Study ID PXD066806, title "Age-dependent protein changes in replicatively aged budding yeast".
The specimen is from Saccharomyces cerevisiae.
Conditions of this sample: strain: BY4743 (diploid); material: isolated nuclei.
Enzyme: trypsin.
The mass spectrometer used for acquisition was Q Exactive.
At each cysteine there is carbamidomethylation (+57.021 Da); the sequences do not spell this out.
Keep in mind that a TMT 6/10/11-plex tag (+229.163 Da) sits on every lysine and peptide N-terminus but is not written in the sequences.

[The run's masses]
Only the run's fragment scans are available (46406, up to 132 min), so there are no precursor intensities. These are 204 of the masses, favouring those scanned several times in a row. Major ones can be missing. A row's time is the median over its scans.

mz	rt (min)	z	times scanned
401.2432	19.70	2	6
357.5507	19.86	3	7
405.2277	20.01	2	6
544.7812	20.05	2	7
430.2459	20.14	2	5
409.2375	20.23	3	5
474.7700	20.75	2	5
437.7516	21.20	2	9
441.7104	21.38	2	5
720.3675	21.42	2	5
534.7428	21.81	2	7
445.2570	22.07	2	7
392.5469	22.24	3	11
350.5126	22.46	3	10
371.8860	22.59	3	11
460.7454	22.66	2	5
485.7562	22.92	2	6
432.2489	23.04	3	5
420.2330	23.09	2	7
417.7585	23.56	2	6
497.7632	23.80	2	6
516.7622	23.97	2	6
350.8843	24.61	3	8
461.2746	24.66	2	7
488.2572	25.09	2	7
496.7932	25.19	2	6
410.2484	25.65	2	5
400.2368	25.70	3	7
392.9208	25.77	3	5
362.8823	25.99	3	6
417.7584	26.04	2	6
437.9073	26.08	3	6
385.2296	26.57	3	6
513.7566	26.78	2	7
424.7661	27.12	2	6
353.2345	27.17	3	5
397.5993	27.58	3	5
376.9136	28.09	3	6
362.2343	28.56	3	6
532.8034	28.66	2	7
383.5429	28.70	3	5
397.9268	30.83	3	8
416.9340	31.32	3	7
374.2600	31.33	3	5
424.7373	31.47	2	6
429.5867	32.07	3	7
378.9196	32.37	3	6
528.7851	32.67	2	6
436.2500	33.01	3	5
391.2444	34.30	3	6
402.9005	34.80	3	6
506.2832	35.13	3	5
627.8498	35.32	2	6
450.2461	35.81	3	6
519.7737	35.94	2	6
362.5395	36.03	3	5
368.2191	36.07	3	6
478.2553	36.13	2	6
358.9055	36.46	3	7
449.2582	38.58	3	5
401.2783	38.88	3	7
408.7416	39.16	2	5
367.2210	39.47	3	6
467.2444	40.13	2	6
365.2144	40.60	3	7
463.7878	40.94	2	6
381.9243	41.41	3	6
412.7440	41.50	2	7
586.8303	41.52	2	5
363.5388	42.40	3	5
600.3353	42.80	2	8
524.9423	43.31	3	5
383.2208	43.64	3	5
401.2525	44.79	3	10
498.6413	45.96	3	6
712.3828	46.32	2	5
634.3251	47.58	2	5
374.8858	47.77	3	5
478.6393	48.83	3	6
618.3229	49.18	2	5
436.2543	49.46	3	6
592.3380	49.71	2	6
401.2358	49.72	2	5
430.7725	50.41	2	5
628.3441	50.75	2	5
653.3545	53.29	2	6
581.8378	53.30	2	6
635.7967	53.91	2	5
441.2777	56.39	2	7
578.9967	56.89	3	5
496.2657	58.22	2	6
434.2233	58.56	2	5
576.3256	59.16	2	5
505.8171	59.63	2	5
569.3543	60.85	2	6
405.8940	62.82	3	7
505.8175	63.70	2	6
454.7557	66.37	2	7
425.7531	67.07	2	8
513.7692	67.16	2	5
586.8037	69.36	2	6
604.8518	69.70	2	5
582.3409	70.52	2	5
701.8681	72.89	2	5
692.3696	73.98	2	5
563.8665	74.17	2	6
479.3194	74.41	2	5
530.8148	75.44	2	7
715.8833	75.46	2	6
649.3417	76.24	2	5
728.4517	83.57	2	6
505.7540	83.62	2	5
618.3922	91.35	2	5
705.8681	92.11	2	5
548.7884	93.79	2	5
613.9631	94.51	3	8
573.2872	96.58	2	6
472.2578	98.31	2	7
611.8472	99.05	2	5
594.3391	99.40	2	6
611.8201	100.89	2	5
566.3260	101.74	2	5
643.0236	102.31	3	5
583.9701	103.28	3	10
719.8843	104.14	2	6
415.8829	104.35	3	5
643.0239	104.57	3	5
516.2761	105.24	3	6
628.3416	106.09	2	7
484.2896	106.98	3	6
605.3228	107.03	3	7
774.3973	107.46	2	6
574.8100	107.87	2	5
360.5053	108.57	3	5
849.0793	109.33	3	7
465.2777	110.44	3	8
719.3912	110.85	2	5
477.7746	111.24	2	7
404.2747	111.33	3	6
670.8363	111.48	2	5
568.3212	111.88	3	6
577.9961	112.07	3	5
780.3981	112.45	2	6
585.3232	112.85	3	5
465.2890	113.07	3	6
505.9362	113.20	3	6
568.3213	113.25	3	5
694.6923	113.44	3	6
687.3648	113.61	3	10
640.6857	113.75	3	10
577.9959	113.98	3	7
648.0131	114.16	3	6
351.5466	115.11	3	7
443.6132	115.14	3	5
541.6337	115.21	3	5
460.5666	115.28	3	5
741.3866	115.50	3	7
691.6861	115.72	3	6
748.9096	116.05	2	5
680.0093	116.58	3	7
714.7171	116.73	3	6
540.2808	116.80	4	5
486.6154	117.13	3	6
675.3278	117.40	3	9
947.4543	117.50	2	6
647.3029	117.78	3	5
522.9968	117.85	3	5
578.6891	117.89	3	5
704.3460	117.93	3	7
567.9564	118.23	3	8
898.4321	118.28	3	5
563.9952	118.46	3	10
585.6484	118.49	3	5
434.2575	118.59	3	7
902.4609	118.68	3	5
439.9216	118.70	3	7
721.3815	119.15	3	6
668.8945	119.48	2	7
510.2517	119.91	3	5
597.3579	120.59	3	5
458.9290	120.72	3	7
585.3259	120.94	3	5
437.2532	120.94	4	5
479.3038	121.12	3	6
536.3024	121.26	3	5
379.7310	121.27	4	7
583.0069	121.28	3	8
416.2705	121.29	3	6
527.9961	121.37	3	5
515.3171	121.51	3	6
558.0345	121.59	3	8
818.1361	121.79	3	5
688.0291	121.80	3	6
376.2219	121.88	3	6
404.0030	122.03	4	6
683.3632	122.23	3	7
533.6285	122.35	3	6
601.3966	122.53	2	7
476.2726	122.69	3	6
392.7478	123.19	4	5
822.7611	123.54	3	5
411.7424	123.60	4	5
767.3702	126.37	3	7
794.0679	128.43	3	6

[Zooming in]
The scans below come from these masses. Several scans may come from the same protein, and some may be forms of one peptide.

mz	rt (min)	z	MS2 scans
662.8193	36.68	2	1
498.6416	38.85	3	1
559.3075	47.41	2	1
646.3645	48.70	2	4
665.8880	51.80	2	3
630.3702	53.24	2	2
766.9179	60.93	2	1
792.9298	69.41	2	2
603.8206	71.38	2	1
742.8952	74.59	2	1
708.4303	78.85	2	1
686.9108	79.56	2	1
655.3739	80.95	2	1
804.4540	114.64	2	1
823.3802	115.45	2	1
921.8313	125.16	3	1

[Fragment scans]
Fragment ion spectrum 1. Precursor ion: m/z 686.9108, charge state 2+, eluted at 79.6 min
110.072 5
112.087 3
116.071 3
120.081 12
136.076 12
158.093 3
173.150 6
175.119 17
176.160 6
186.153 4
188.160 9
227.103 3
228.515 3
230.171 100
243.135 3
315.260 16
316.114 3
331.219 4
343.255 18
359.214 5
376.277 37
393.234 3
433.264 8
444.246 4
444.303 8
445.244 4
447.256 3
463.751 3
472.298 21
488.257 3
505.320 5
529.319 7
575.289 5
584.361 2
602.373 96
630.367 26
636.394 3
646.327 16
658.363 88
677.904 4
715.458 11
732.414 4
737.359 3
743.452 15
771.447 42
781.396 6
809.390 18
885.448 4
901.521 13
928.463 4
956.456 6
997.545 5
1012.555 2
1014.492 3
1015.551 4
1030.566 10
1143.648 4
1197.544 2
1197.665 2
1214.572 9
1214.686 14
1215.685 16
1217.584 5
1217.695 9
Putative peptide: LEGEIPEK [99%]
Labelled peaks: [(227.103, "int PE"), (230.171, "cleaved tag"), (243.135, "int EI"), (315.260, "a_1"), (316.114, "int EGE"), (343.255, "b_1"), (376.277, "y_1"), (444.303, "a_2"), (472.298, "b_2"), (505.320, "y_2"), (529.319, "b_3"), (584.361, "y_3-H2O"), (602.373, "y_3"), (630.367, "a_4"), (658.363, "b_4"), (677.904, "prec-H2O^2+"), (715.458, "y_4"), (743.452, "a_5"), (771.447, "b_5"), (901.521, "y_6"), (997.545, "b_7"), (1012.555, "y_7-H2O"), (1030.566, "y_7")]

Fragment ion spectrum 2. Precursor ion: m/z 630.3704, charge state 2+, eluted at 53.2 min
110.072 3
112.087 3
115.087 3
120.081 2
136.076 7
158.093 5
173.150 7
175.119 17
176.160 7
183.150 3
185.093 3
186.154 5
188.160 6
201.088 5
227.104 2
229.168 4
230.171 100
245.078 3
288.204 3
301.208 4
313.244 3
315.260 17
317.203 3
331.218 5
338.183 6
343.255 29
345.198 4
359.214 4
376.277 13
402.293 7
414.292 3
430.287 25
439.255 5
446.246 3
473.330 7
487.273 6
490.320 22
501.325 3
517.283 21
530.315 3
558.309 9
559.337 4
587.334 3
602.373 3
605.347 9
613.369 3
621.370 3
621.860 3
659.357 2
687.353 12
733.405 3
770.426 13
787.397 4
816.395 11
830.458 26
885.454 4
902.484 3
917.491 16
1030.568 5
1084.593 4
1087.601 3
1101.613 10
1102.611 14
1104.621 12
Putative peptide: LSPQDNK [99%]
Labelled peaks: [(230.171, "cleaved tag"), (315.260, "a_1"), (343.255, "b_1"), (376.277, "y_1"), (402.293, "a_2"), (430.287, "b_2"), (490.320, "y_2"), (587.334, "y_3-H2O"), (605.347, "y_3"), (621.370, "prec-H2O^2+"), (621.860, "prec-NH3^2+"), (733.405, "y_4"), (770.426, "b_5"), (830.458, "y_5"), (917.491, "y_6")]

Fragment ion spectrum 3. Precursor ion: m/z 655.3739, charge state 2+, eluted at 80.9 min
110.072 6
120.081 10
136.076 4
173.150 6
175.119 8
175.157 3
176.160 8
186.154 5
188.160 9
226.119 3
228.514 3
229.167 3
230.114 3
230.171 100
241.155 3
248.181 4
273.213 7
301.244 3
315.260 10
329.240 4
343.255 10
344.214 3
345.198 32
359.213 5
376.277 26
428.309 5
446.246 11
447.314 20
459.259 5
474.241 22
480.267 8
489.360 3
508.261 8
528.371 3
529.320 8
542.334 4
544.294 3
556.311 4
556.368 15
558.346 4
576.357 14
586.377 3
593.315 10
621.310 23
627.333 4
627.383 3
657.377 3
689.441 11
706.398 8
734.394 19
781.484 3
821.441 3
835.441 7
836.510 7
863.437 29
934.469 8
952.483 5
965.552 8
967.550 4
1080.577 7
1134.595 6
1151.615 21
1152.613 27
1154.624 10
Putative peptide: DEFLEAK [99%]
Labelled peaks: [(120.081, "imm. F"), (230.171, "cleaved tag"), (345.198, "b_1"), (376.277, "y_1"), (446.246, "a_2"), (447.314, "y_2"), (474.241, "b_2"), (558.346, "y_3-H2O"), (576.357, "y_3"), (593.315, "a_3"), (621.310, "b_3"), (689.441, "y_4"), (706.398, "a_4"), (734.394, "b_4"), (835.441, "a_5"), (836.510, "y_5"), (863.437, "b_5"), (934.469, "b_6"), (965.552, "y_6")]

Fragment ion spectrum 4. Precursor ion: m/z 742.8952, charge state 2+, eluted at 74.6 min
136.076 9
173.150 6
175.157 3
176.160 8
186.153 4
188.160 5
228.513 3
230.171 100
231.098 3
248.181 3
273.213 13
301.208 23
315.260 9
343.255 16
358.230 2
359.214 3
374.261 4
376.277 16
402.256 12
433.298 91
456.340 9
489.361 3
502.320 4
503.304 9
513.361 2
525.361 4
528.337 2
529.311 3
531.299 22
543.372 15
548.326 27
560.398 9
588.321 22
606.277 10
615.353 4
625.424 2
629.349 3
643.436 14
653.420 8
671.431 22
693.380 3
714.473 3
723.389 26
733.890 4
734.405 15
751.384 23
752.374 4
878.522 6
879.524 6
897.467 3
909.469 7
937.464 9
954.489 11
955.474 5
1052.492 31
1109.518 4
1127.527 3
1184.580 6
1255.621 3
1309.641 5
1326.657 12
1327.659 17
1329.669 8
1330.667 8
Putative peptide: ATEGYWN[+0.9840]GK [99%]
Labelled peaks: [(136.076, "imm. Y"), (230.171, "cleaved tag"), (231.098, "int TE"), (273.213, "a_1"), (301.208, "b_1"), (374.261, "a_2"), (376.277, "y_1"), (402.256, "b_2"), (433.298, "y_2"), (503.304, "a_3"), (531.299, "b_3"), (548.326, "y_3"), (588.321, "b_4"), (723.389, "a_5"), (733.890, "prec-H2O^2+"), (734.405, "y_4"), (751.384, "b_5"), (897.467, "y_5"), (909.469, "a_6"), (937.464, "b_6"), (954.489, "y_6"), (1052.492, "b_7"), (1109.518, "b_8"), (1184.580, "y_8")]

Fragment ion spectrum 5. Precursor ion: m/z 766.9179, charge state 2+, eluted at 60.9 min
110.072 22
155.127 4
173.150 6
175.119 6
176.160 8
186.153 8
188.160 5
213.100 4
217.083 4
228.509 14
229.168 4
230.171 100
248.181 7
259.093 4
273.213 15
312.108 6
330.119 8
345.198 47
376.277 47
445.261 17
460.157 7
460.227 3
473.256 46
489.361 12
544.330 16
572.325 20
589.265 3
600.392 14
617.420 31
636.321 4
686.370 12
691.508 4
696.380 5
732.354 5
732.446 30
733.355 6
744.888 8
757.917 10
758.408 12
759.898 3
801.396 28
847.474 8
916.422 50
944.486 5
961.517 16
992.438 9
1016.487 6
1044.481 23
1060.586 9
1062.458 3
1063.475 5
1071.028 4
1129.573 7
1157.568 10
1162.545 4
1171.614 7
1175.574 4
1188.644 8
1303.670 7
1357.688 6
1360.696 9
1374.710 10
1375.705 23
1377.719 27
Putative peptide: DQVNDDQLK [99%]
Labelled peaks: [(230.171, "cleaved tag"), (345.198, "b_1"), (376.277, "y_1"), (445.261, "a_2"), (473.256, "b_2"), (489.361, "y_2"), (544.330, "a_3"), (572.325, "b_3"), (600.392, "y_3-NH3"), (617.420, "y_3"), (686.370, "b_4"), (732.446, "y_4"), (757.917, "prec-H2O^2+"), (758.408, "prec-NH3^2+"), (801.396, "b_5"), (847.474, "y_5"), (916.422, "b_6"), (944.486, "y_6-NH3"), (961.517, "y_6"), (1016.487, "a_7"), (1044.481, "b_7"), (1060.586, "y_7"), (1129.573, "a_8"), (1157.568, "b_8"), (1171.614, "y_8-NH3"), (1188.644, "y_8")]

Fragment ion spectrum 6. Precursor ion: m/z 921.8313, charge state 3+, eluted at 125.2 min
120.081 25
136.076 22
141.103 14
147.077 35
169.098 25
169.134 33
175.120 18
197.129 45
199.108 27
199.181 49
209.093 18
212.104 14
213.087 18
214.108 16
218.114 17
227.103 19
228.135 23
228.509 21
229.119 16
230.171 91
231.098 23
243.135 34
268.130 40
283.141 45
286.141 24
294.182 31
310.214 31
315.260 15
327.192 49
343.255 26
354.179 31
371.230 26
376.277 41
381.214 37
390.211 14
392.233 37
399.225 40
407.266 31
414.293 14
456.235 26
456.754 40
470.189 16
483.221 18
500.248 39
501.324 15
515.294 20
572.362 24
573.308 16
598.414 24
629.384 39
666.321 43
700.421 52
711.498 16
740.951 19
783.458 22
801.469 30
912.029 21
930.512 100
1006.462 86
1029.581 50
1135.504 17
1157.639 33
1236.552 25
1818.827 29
Putative peptide: LASAGATEVQIDEPVLVLDLPANAQ [99%]
Labelled peaks: [(147.077, "y_1"), (218.114, "y_2"), (230.171, "cleaved tag"), (283.141, "int PAN"), (310.214, "int PVL"), (315.260, "a_1"), (343.255, "b_1"), (354.179, "int PANA"), (414.293, "b_2"), (483.221, "y_5-NH3"), (500.248, "y_5"), (501.324, "b_3"), (572.362, "b_4"), (629.384, "b_5"), (700.421, "b_6"), (783.458, "b_7-H2O"), (801.469, "b_7"), (930.512, "b_8"), (1029.581, "b_9"), (1157.639, "b_10")]

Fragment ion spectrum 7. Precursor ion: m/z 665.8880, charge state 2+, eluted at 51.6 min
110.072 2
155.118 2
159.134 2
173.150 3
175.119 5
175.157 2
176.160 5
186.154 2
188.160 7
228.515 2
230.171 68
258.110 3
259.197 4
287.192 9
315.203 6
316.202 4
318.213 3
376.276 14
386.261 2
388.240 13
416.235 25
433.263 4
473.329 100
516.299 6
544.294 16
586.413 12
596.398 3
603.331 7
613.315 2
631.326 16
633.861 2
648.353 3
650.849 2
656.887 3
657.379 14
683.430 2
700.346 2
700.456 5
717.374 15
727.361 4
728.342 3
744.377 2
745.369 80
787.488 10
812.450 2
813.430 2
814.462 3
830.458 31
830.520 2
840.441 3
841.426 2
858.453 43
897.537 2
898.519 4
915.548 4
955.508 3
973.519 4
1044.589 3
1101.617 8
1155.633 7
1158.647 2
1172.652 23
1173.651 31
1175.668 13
Putative peptide: GEQSNLPK [99%]
Labelled peaks: [(230.171, "cleaved tag"), (258.110, "int EQ"), (259.197, "a_1"), (287.192, "b_1"), (376.276, "y_1"), (388.240, "a_2"), (416.235, "b_2"), (473.329, "y_2"), (516.299, "a_3"), (544.294, "b_3"), (586.413, "y_3"), (603.331, "a_4"), (613.315, "b_4-H2O"), (631.326, "b_4"), (656.887, "prec-H2O^2+"), (657.379, "prec-NH3^2+"), (683.430, "y_4-NH3"), (700.456, "y_4"), (717.374, "a_5"), (727.361, "b_5-H2O"), (728.342, "b_5-NH3"), (745.369, "b_5"), (787.488, "y_5"), (830.458, "a_6"), (840.441, "b_6-H2O"), (841.426, "b_6-NH3"), (858.453, "b_6"), (897.537, "y_6-H2O"), (898.519, "y_6-NH3"), (915.548, "y_6"), (955.508, "b_7"), (1044.589, "y_7")]

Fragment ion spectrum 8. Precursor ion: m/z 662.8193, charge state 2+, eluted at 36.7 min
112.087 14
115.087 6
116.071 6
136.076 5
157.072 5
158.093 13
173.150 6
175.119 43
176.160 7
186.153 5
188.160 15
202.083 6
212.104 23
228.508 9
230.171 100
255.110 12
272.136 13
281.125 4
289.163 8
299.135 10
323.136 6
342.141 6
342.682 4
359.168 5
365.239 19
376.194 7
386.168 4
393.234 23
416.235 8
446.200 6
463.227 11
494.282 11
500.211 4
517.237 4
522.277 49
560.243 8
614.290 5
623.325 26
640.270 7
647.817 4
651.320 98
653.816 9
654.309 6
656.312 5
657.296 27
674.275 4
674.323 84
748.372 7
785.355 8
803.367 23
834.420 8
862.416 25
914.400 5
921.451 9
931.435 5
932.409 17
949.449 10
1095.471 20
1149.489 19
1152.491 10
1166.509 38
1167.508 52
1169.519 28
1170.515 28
Putative peptide: YEEPNSSNR [99%]
Labelled peaks: [(112.087, "imm. R-NH3"), (136.076, "imm. Y"), (158.093, "y_1-NH3"), (175.119, "y_1"), (202.083, "int NS"), (212.104, "int PN"), (230.171, "cleaved tag"), (272.136, "y_2-NH3"), (281.125, "int PNS-H2O"), (289.163, "y_2"), (299.135, "int PNS"), (359.168, "y_3-NH3"), (365.239, "a_1"), (376.194, "y_3"), (386.168, "int PNSS"), (393.234, "b_1"), (446.200, "y_4-NH3"), (463.227, "y_4"), (494.282, "a_2"), (500.211, "int PNSSN"), (522.277, "b_2"), (560.243, "y_5-NH3"), (623.325, "a_3"), (651.320, "b_3"), (653.816, "prec-H2O^2+"), (654.309, "prec-NH3^2+"), (656.312, "y_6-H2O"), (657.296, "y_6-NH3"), (674.323, "y_6"), (748.372, "b_4"), (785.355, "y_7-H2O"), (803.367, "y_7"), (834.420, "a_5"), (862.416, "b_5"), (914.400, "y_8-H2O"), (921.451, "a_6"), (931.435, "b_6-H2O"), (932.409, "y_8"), (949.449, "b_6")]

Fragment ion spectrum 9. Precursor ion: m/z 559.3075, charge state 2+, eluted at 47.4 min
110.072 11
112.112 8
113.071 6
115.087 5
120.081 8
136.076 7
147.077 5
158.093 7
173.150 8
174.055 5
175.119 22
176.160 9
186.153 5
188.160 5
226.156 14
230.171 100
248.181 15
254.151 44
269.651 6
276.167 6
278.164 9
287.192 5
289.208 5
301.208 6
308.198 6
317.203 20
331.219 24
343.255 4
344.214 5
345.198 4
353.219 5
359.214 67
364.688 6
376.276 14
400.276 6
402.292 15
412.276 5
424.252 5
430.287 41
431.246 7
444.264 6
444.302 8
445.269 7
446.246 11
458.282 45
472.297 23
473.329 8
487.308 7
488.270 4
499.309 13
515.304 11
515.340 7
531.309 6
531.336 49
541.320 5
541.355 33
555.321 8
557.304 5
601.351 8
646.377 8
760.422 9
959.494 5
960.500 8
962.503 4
Putative peptide: unassigned

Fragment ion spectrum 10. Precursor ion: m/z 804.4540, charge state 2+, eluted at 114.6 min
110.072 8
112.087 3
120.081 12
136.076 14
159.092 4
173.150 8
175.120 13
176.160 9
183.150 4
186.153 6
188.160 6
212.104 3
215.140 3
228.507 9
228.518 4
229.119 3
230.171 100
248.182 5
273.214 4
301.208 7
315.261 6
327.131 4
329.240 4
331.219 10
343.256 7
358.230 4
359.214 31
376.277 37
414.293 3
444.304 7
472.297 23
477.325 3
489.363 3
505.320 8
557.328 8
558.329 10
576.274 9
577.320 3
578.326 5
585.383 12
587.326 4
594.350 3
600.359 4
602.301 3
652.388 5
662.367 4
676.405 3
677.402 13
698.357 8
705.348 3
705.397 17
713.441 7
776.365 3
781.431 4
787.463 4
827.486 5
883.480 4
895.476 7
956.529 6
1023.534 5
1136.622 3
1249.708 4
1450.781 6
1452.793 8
Putative peptide: ELIQNEFEK [99%]
Labelled peaks: [(120.081, "imm. F"), (230.171, "cleaved tag"), (331.219, "a_1"), (359.214, "b_1"), (376.277, "y_1"), (444.304, "a_2"), (472.297, "b_2"), (505.320, "y_2"), (585.383, "b_3"), (652.388, "y_3"), (713.441, "b_4"), (781.431, "y_4"), (827.486, "b_5"), (895.476, "y_5"), (956.529, "b_6"), (1023.534, "y_6"), (1136.622, "y_7"), (1249.708, "y_8")]

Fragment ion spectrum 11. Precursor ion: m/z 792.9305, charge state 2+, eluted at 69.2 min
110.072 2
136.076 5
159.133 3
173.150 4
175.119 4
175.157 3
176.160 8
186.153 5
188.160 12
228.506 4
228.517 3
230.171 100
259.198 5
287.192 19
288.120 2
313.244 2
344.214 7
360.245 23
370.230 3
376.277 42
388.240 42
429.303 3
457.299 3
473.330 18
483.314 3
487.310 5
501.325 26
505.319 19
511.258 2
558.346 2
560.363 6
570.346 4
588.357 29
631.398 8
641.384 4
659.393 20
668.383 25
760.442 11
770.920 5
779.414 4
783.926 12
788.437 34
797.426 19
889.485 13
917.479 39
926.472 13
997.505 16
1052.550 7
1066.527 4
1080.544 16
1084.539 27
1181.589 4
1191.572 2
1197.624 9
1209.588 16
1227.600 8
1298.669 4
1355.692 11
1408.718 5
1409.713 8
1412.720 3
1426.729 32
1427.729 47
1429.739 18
Putative peptide: GTISAEEYEK [99%]
Labelled peaks: [(136.076, "imm. Y"), (230.171, "cleaved tag"), (259.198, "a_1"), (287.192, "b_1"), (288.120, "int SAE"), (360.245, "a_2"), (370.230, "b_2-H2O"), (376.277, "y_1"), (388.240, "b_2"), (473.330, "a_3"), (483.314, "b_3-H2O"), (487.310, "y_2-H2O"), (501.325, "b_3"), (505.319, "y_2"), (560.363, "a_4"), (570.346, "b_4-H2O"), (588.357, "b_4"), (631.398, "a_5"), (641.384, "b_5-H2O"), (659.393, "b_5"), (668.383, "y_3"), (760.442, "a_6"), (779.414, "y_4-H2O"), (783.926, "prec-H2O^2+"), (788.437, "b_6"), (797.426, "y_4"), (889.485, "a_7"), (917.479, "b_7"), (926.472, "y_5"), (997.505, "y_6"), (1052.550, "a_8"), (1066.527, "y_7-H2O"), (1080.544, "b_8"), (1084.539, "y_7"), (1181.589, "a_9"), (1191.572, "b_9-H2O"), (1197.624, "y_8"), (1209.588, "b_9"), (1298.669, "y_9")]

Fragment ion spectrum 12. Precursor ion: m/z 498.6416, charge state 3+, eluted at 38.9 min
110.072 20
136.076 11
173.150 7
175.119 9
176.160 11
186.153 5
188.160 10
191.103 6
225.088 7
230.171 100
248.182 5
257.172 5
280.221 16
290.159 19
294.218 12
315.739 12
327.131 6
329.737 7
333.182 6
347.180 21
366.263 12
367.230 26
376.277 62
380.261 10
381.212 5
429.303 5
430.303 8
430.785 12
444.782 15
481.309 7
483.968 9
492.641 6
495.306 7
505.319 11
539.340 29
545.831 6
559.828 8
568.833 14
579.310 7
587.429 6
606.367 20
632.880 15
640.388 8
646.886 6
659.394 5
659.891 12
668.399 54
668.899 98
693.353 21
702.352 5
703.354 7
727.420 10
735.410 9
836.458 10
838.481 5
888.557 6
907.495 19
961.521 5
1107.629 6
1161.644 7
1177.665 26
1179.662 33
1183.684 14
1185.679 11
Putative peptide: KATETEK [99%]
Labelled peaks: [(230.171, "cleaved tag"), (294.218, "b_1^2+"), (329.737, "b_2^2+"), (376.277, "y_1"), (380.261, "b_3^2+"), (444.782, "b_4^2+"), (492.641, "prec-H2O^3+"), (495.306, "b_5^2+"), (505.319, "y_2"), (559.828, "b_6^2+"), (587.429, "b_1"), (606.367, "y_3"), (735.410, "y_4"), (836.458, "y_5"), (888.557, "b_4"), (907.495, "y_6")]

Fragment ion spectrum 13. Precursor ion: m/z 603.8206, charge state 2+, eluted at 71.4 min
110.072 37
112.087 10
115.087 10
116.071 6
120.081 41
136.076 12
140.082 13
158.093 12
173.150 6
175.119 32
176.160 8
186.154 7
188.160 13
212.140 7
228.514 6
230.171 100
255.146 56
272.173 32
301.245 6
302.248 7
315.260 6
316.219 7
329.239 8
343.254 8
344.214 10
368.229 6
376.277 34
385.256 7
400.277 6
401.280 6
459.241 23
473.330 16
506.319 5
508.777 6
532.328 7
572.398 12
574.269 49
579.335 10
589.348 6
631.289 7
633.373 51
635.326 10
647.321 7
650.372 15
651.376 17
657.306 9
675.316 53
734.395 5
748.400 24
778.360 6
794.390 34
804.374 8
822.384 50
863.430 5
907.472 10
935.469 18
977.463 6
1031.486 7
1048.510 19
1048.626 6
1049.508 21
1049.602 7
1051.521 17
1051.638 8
Putative peptide: NDDTFLPR [99%]
Labelled peaks: [(112.087, "imm. R-NH3"), (120.081, "imm. F"), (158.093, "y_1-NH3"), (175.119, "y_1"), (230.171, "cleaved tag"), (255.146, "y_2-NH3"), (272.173, "y_2"), (316.219, "a_1"), (344.214, "b_1"), (368.229, "y_3-NH3"), (385.256, "y_3"), (459.241, "b_2"), (532.328, "y_4"), (574.269, "b_3"), (633.373, "y_5"), (647.321, "a_4"), (657.306, "b_4-H2O"), (675.316, "b_4"), (748.400, "y_6"), (794.390, "a_5"), (804.374, "b_5-H2O"), (822.384, "b_5"), (863.430, "y_7"), (907.472, "a_6"), (935.469, "b_6")]

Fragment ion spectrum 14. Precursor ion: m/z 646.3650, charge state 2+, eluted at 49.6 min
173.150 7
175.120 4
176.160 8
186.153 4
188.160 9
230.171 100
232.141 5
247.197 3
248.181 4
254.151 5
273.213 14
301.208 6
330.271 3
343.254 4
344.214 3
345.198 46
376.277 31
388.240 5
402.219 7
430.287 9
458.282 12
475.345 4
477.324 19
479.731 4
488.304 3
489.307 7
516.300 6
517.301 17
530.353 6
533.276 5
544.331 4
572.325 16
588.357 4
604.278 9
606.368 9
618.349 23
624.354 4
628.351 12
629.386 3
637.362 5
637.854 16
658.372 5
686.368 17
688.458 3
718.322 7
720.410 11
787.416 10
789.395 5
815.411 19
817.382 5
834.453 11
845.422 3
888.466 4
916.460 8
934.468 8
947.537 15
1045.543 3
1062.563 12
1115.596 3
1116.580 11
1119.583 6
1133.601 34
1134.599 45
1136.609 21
Putative peptide: DLNNETK [99%]
Labelled peaks: [(230.171, "cleaved tag"), (345.198, "b_1"), (376.277, "y_1"), (430.287, "a_2"), (458.282, "b_2"), (477.324, "y_2"), (544.331, "a_3"), (572.325, "b_3"), (588.357, "y_3-H2O"), (606.368, "y_3"), (637.362, "prec-H2O^2+"), (637.854, "prec-NH3^2+"), (658.372, "a_4"), (686.368, "b_4"), (720.410, "y_4"), (787.416, "a_5"), (815.411, "b_5"), (834.453, "y_5"), (888.466, "a_6"), (916.460, "b_6"), (947.537, "y_6")]

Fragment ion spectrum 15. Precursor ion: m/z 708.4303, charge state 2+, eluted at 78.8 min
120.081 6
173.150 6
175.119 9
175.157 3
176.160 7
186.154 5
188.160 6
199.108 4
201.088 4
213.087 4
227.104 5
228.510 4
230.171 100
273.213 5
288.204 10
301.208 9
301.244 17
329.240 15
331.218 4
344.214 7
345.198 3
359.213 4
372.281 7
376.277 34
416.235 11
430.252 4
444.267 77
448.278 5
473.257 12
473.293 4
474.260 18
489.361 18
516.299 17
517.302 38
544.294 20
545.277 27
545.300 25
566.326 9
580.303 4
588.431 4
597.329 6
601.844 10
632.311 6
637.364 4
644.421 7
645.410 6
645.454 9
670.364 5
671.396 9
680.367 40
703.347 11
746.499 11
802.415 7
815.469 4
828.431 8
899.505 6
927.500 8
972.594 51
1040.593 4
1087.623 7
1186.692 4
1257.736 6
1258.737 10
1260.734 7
Putative peptide: VDPETGVLK [99%]
Labelled peaks: [(230.171, "cleaved tag"), (301.244, "a_1"), (329.240, "b_1"), (376.277, "y_1"), (444.267, "b_2"), (489.361, "y_2"), (588.431, "y_3"), (597.329, "int PETGVL"), (645.454, "y_4"), (670.364, "b_4"), (746.499, "y_5"), (828.431, "b_6"), (899.505, "a_7"), (927.500, "b_7"), (972.594, "y_7"), (1040.593, "b_8"), (1087.623, "y_8")]

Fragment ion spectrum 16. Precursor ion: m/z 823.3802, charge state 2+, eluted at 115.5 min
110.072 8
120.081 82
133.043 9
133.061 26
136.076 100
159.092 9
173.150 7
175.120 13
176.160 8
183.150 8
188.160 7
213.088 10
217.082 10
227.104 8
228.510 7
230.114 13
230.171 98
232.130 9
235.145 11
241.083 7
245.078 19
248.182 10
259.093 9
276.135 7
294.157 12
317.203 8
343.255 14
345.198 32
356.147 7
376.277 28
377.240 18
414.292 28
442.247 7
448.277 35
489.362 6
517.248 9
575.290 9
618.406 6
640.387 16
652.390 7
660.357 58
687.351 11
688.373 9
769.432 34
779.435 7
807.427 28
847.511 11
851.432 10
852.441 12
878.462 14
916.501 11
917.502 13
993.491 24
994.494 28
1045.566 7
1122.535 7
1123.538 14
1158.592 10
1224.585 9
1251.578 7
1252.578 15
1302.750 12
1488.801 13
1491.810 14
Putative peptide: FAPDFADEEYVN [99%]
Labelled peaks: [(120.081, "imm. F"), (133.061, "y_1"), (136.076, "imm. Y"), (230.171, "cleaved tag"), (232.130, "y_2"), (377.240, "b_1"), (448.277, "b_2"), (660.357, "b_4"), (779.435, "a_5"), (807.427, "b_5"), (878.462, "b_6"), (993.491, "b_7"), (994.494, "b_7 13C"), (1122.535, "b_8"), (1251.578, "b_9")]

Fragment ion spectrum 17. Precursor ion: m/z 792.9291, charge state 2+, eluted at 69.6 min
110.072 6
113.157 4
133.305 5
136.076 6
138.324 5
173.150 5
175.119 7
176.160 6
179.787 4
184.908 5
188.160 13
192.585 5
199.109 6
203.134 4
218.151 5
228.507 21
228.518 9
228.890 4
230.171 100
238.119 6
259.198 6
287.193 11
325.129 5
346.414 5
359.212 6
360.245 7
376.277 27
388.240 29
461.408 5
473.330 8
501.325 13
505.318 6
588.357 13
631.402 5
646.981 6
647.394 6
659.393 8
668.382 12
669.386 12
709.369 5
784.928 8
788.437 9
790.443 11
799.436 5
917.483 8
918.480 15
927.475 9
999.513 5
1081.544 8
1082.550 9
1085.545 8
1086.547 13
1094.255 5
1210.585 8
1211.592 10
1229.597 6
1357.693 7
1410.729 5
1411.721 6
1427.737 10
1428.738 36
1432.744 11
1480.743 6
Same precursor as scan 11 and at about the same time. Recurring here: scan 11's b_3, b_4, b_5, b_6, b_7, y_1, y_2 and y_3.
Putative peptide: GTISAEEYEK [99%]
Labelled peaks: [(136.076, "imm. Y"), (230.171, "cleaved tag"), (259.198, "a_1"), (287.193, "b_1"), (360.245, "a_2"), (376.277, "y_1"), (388.240, "b_2"), (473.330, "a_3"), (501.325, "b_3"), (505.318, "y_2"), (588.357, "b_4"), (631.402, "a_5"), (659.393, "b_5"), (668.382, "y_3"), (788.437, "b_6"), (917.483, "b_7")]

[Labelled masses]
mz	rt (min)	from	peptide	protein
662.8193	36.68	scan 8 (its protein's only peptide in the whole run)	YEEPNSSNR	KTI12 (rests on one peptide)
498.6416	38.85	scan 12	KATETEK	MET6
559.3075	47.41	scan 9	unlabelled	-
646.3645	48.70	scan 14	DLNNETK	MET6
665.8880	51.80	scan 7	GEQSNLPK	MET6
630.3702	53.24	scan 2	LSPQDNK	MCK1
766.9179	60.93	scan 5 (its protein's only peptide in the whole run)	DQVNDDQLK	ENA1 (or a close relative) (rests on one peptide)
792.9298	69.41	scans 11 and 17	GTISAEEYEK	MET6
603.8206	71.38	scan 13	NDDTFLPR	MCK1
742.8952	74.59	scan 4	ATEGYWN[+0.9840]GK	MET6
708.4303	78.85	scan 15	VDPETGVLK	MCK1
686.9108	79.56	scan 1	LEGEIPEK	GPP1
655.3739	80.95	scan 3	DEFLEAK	MET6
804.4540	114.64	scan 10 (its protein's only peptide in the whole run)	ELIQNEFEK	CDC10 (rests on one peptide)
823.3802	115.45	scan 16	FAPDFADEEYVN	GPP1
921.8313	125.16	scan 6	LASAGATEVQIDEPVLVLDLPANAQ	MET6

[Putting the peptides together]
- Scans 1 and 16: 2 peptides of Glycerol-1-phosphate phosphohydrolase 1 (GPP1, P41277). These scans cover residues 65-76 and 78-85 of its 250 residues.
- Scans 2, 13 and 15: 3 peptides of Protein kinase MCK1 (MCK1, P21965). These scans cover residues 102-108, 172-180 and 332-339 of its 375 residues.
- Scans 3, 4, 6, 7, 11, 12, 14 and 17: 7 peptides of 5-methyltetrahydropteroyltriglutamate--homocysteine methyltransferase (MET6, P05694). These scans cover residues 21-29, 104-110, 149-155, 204-228, 239-246, 343-349 and 463-472 of its 767 residues.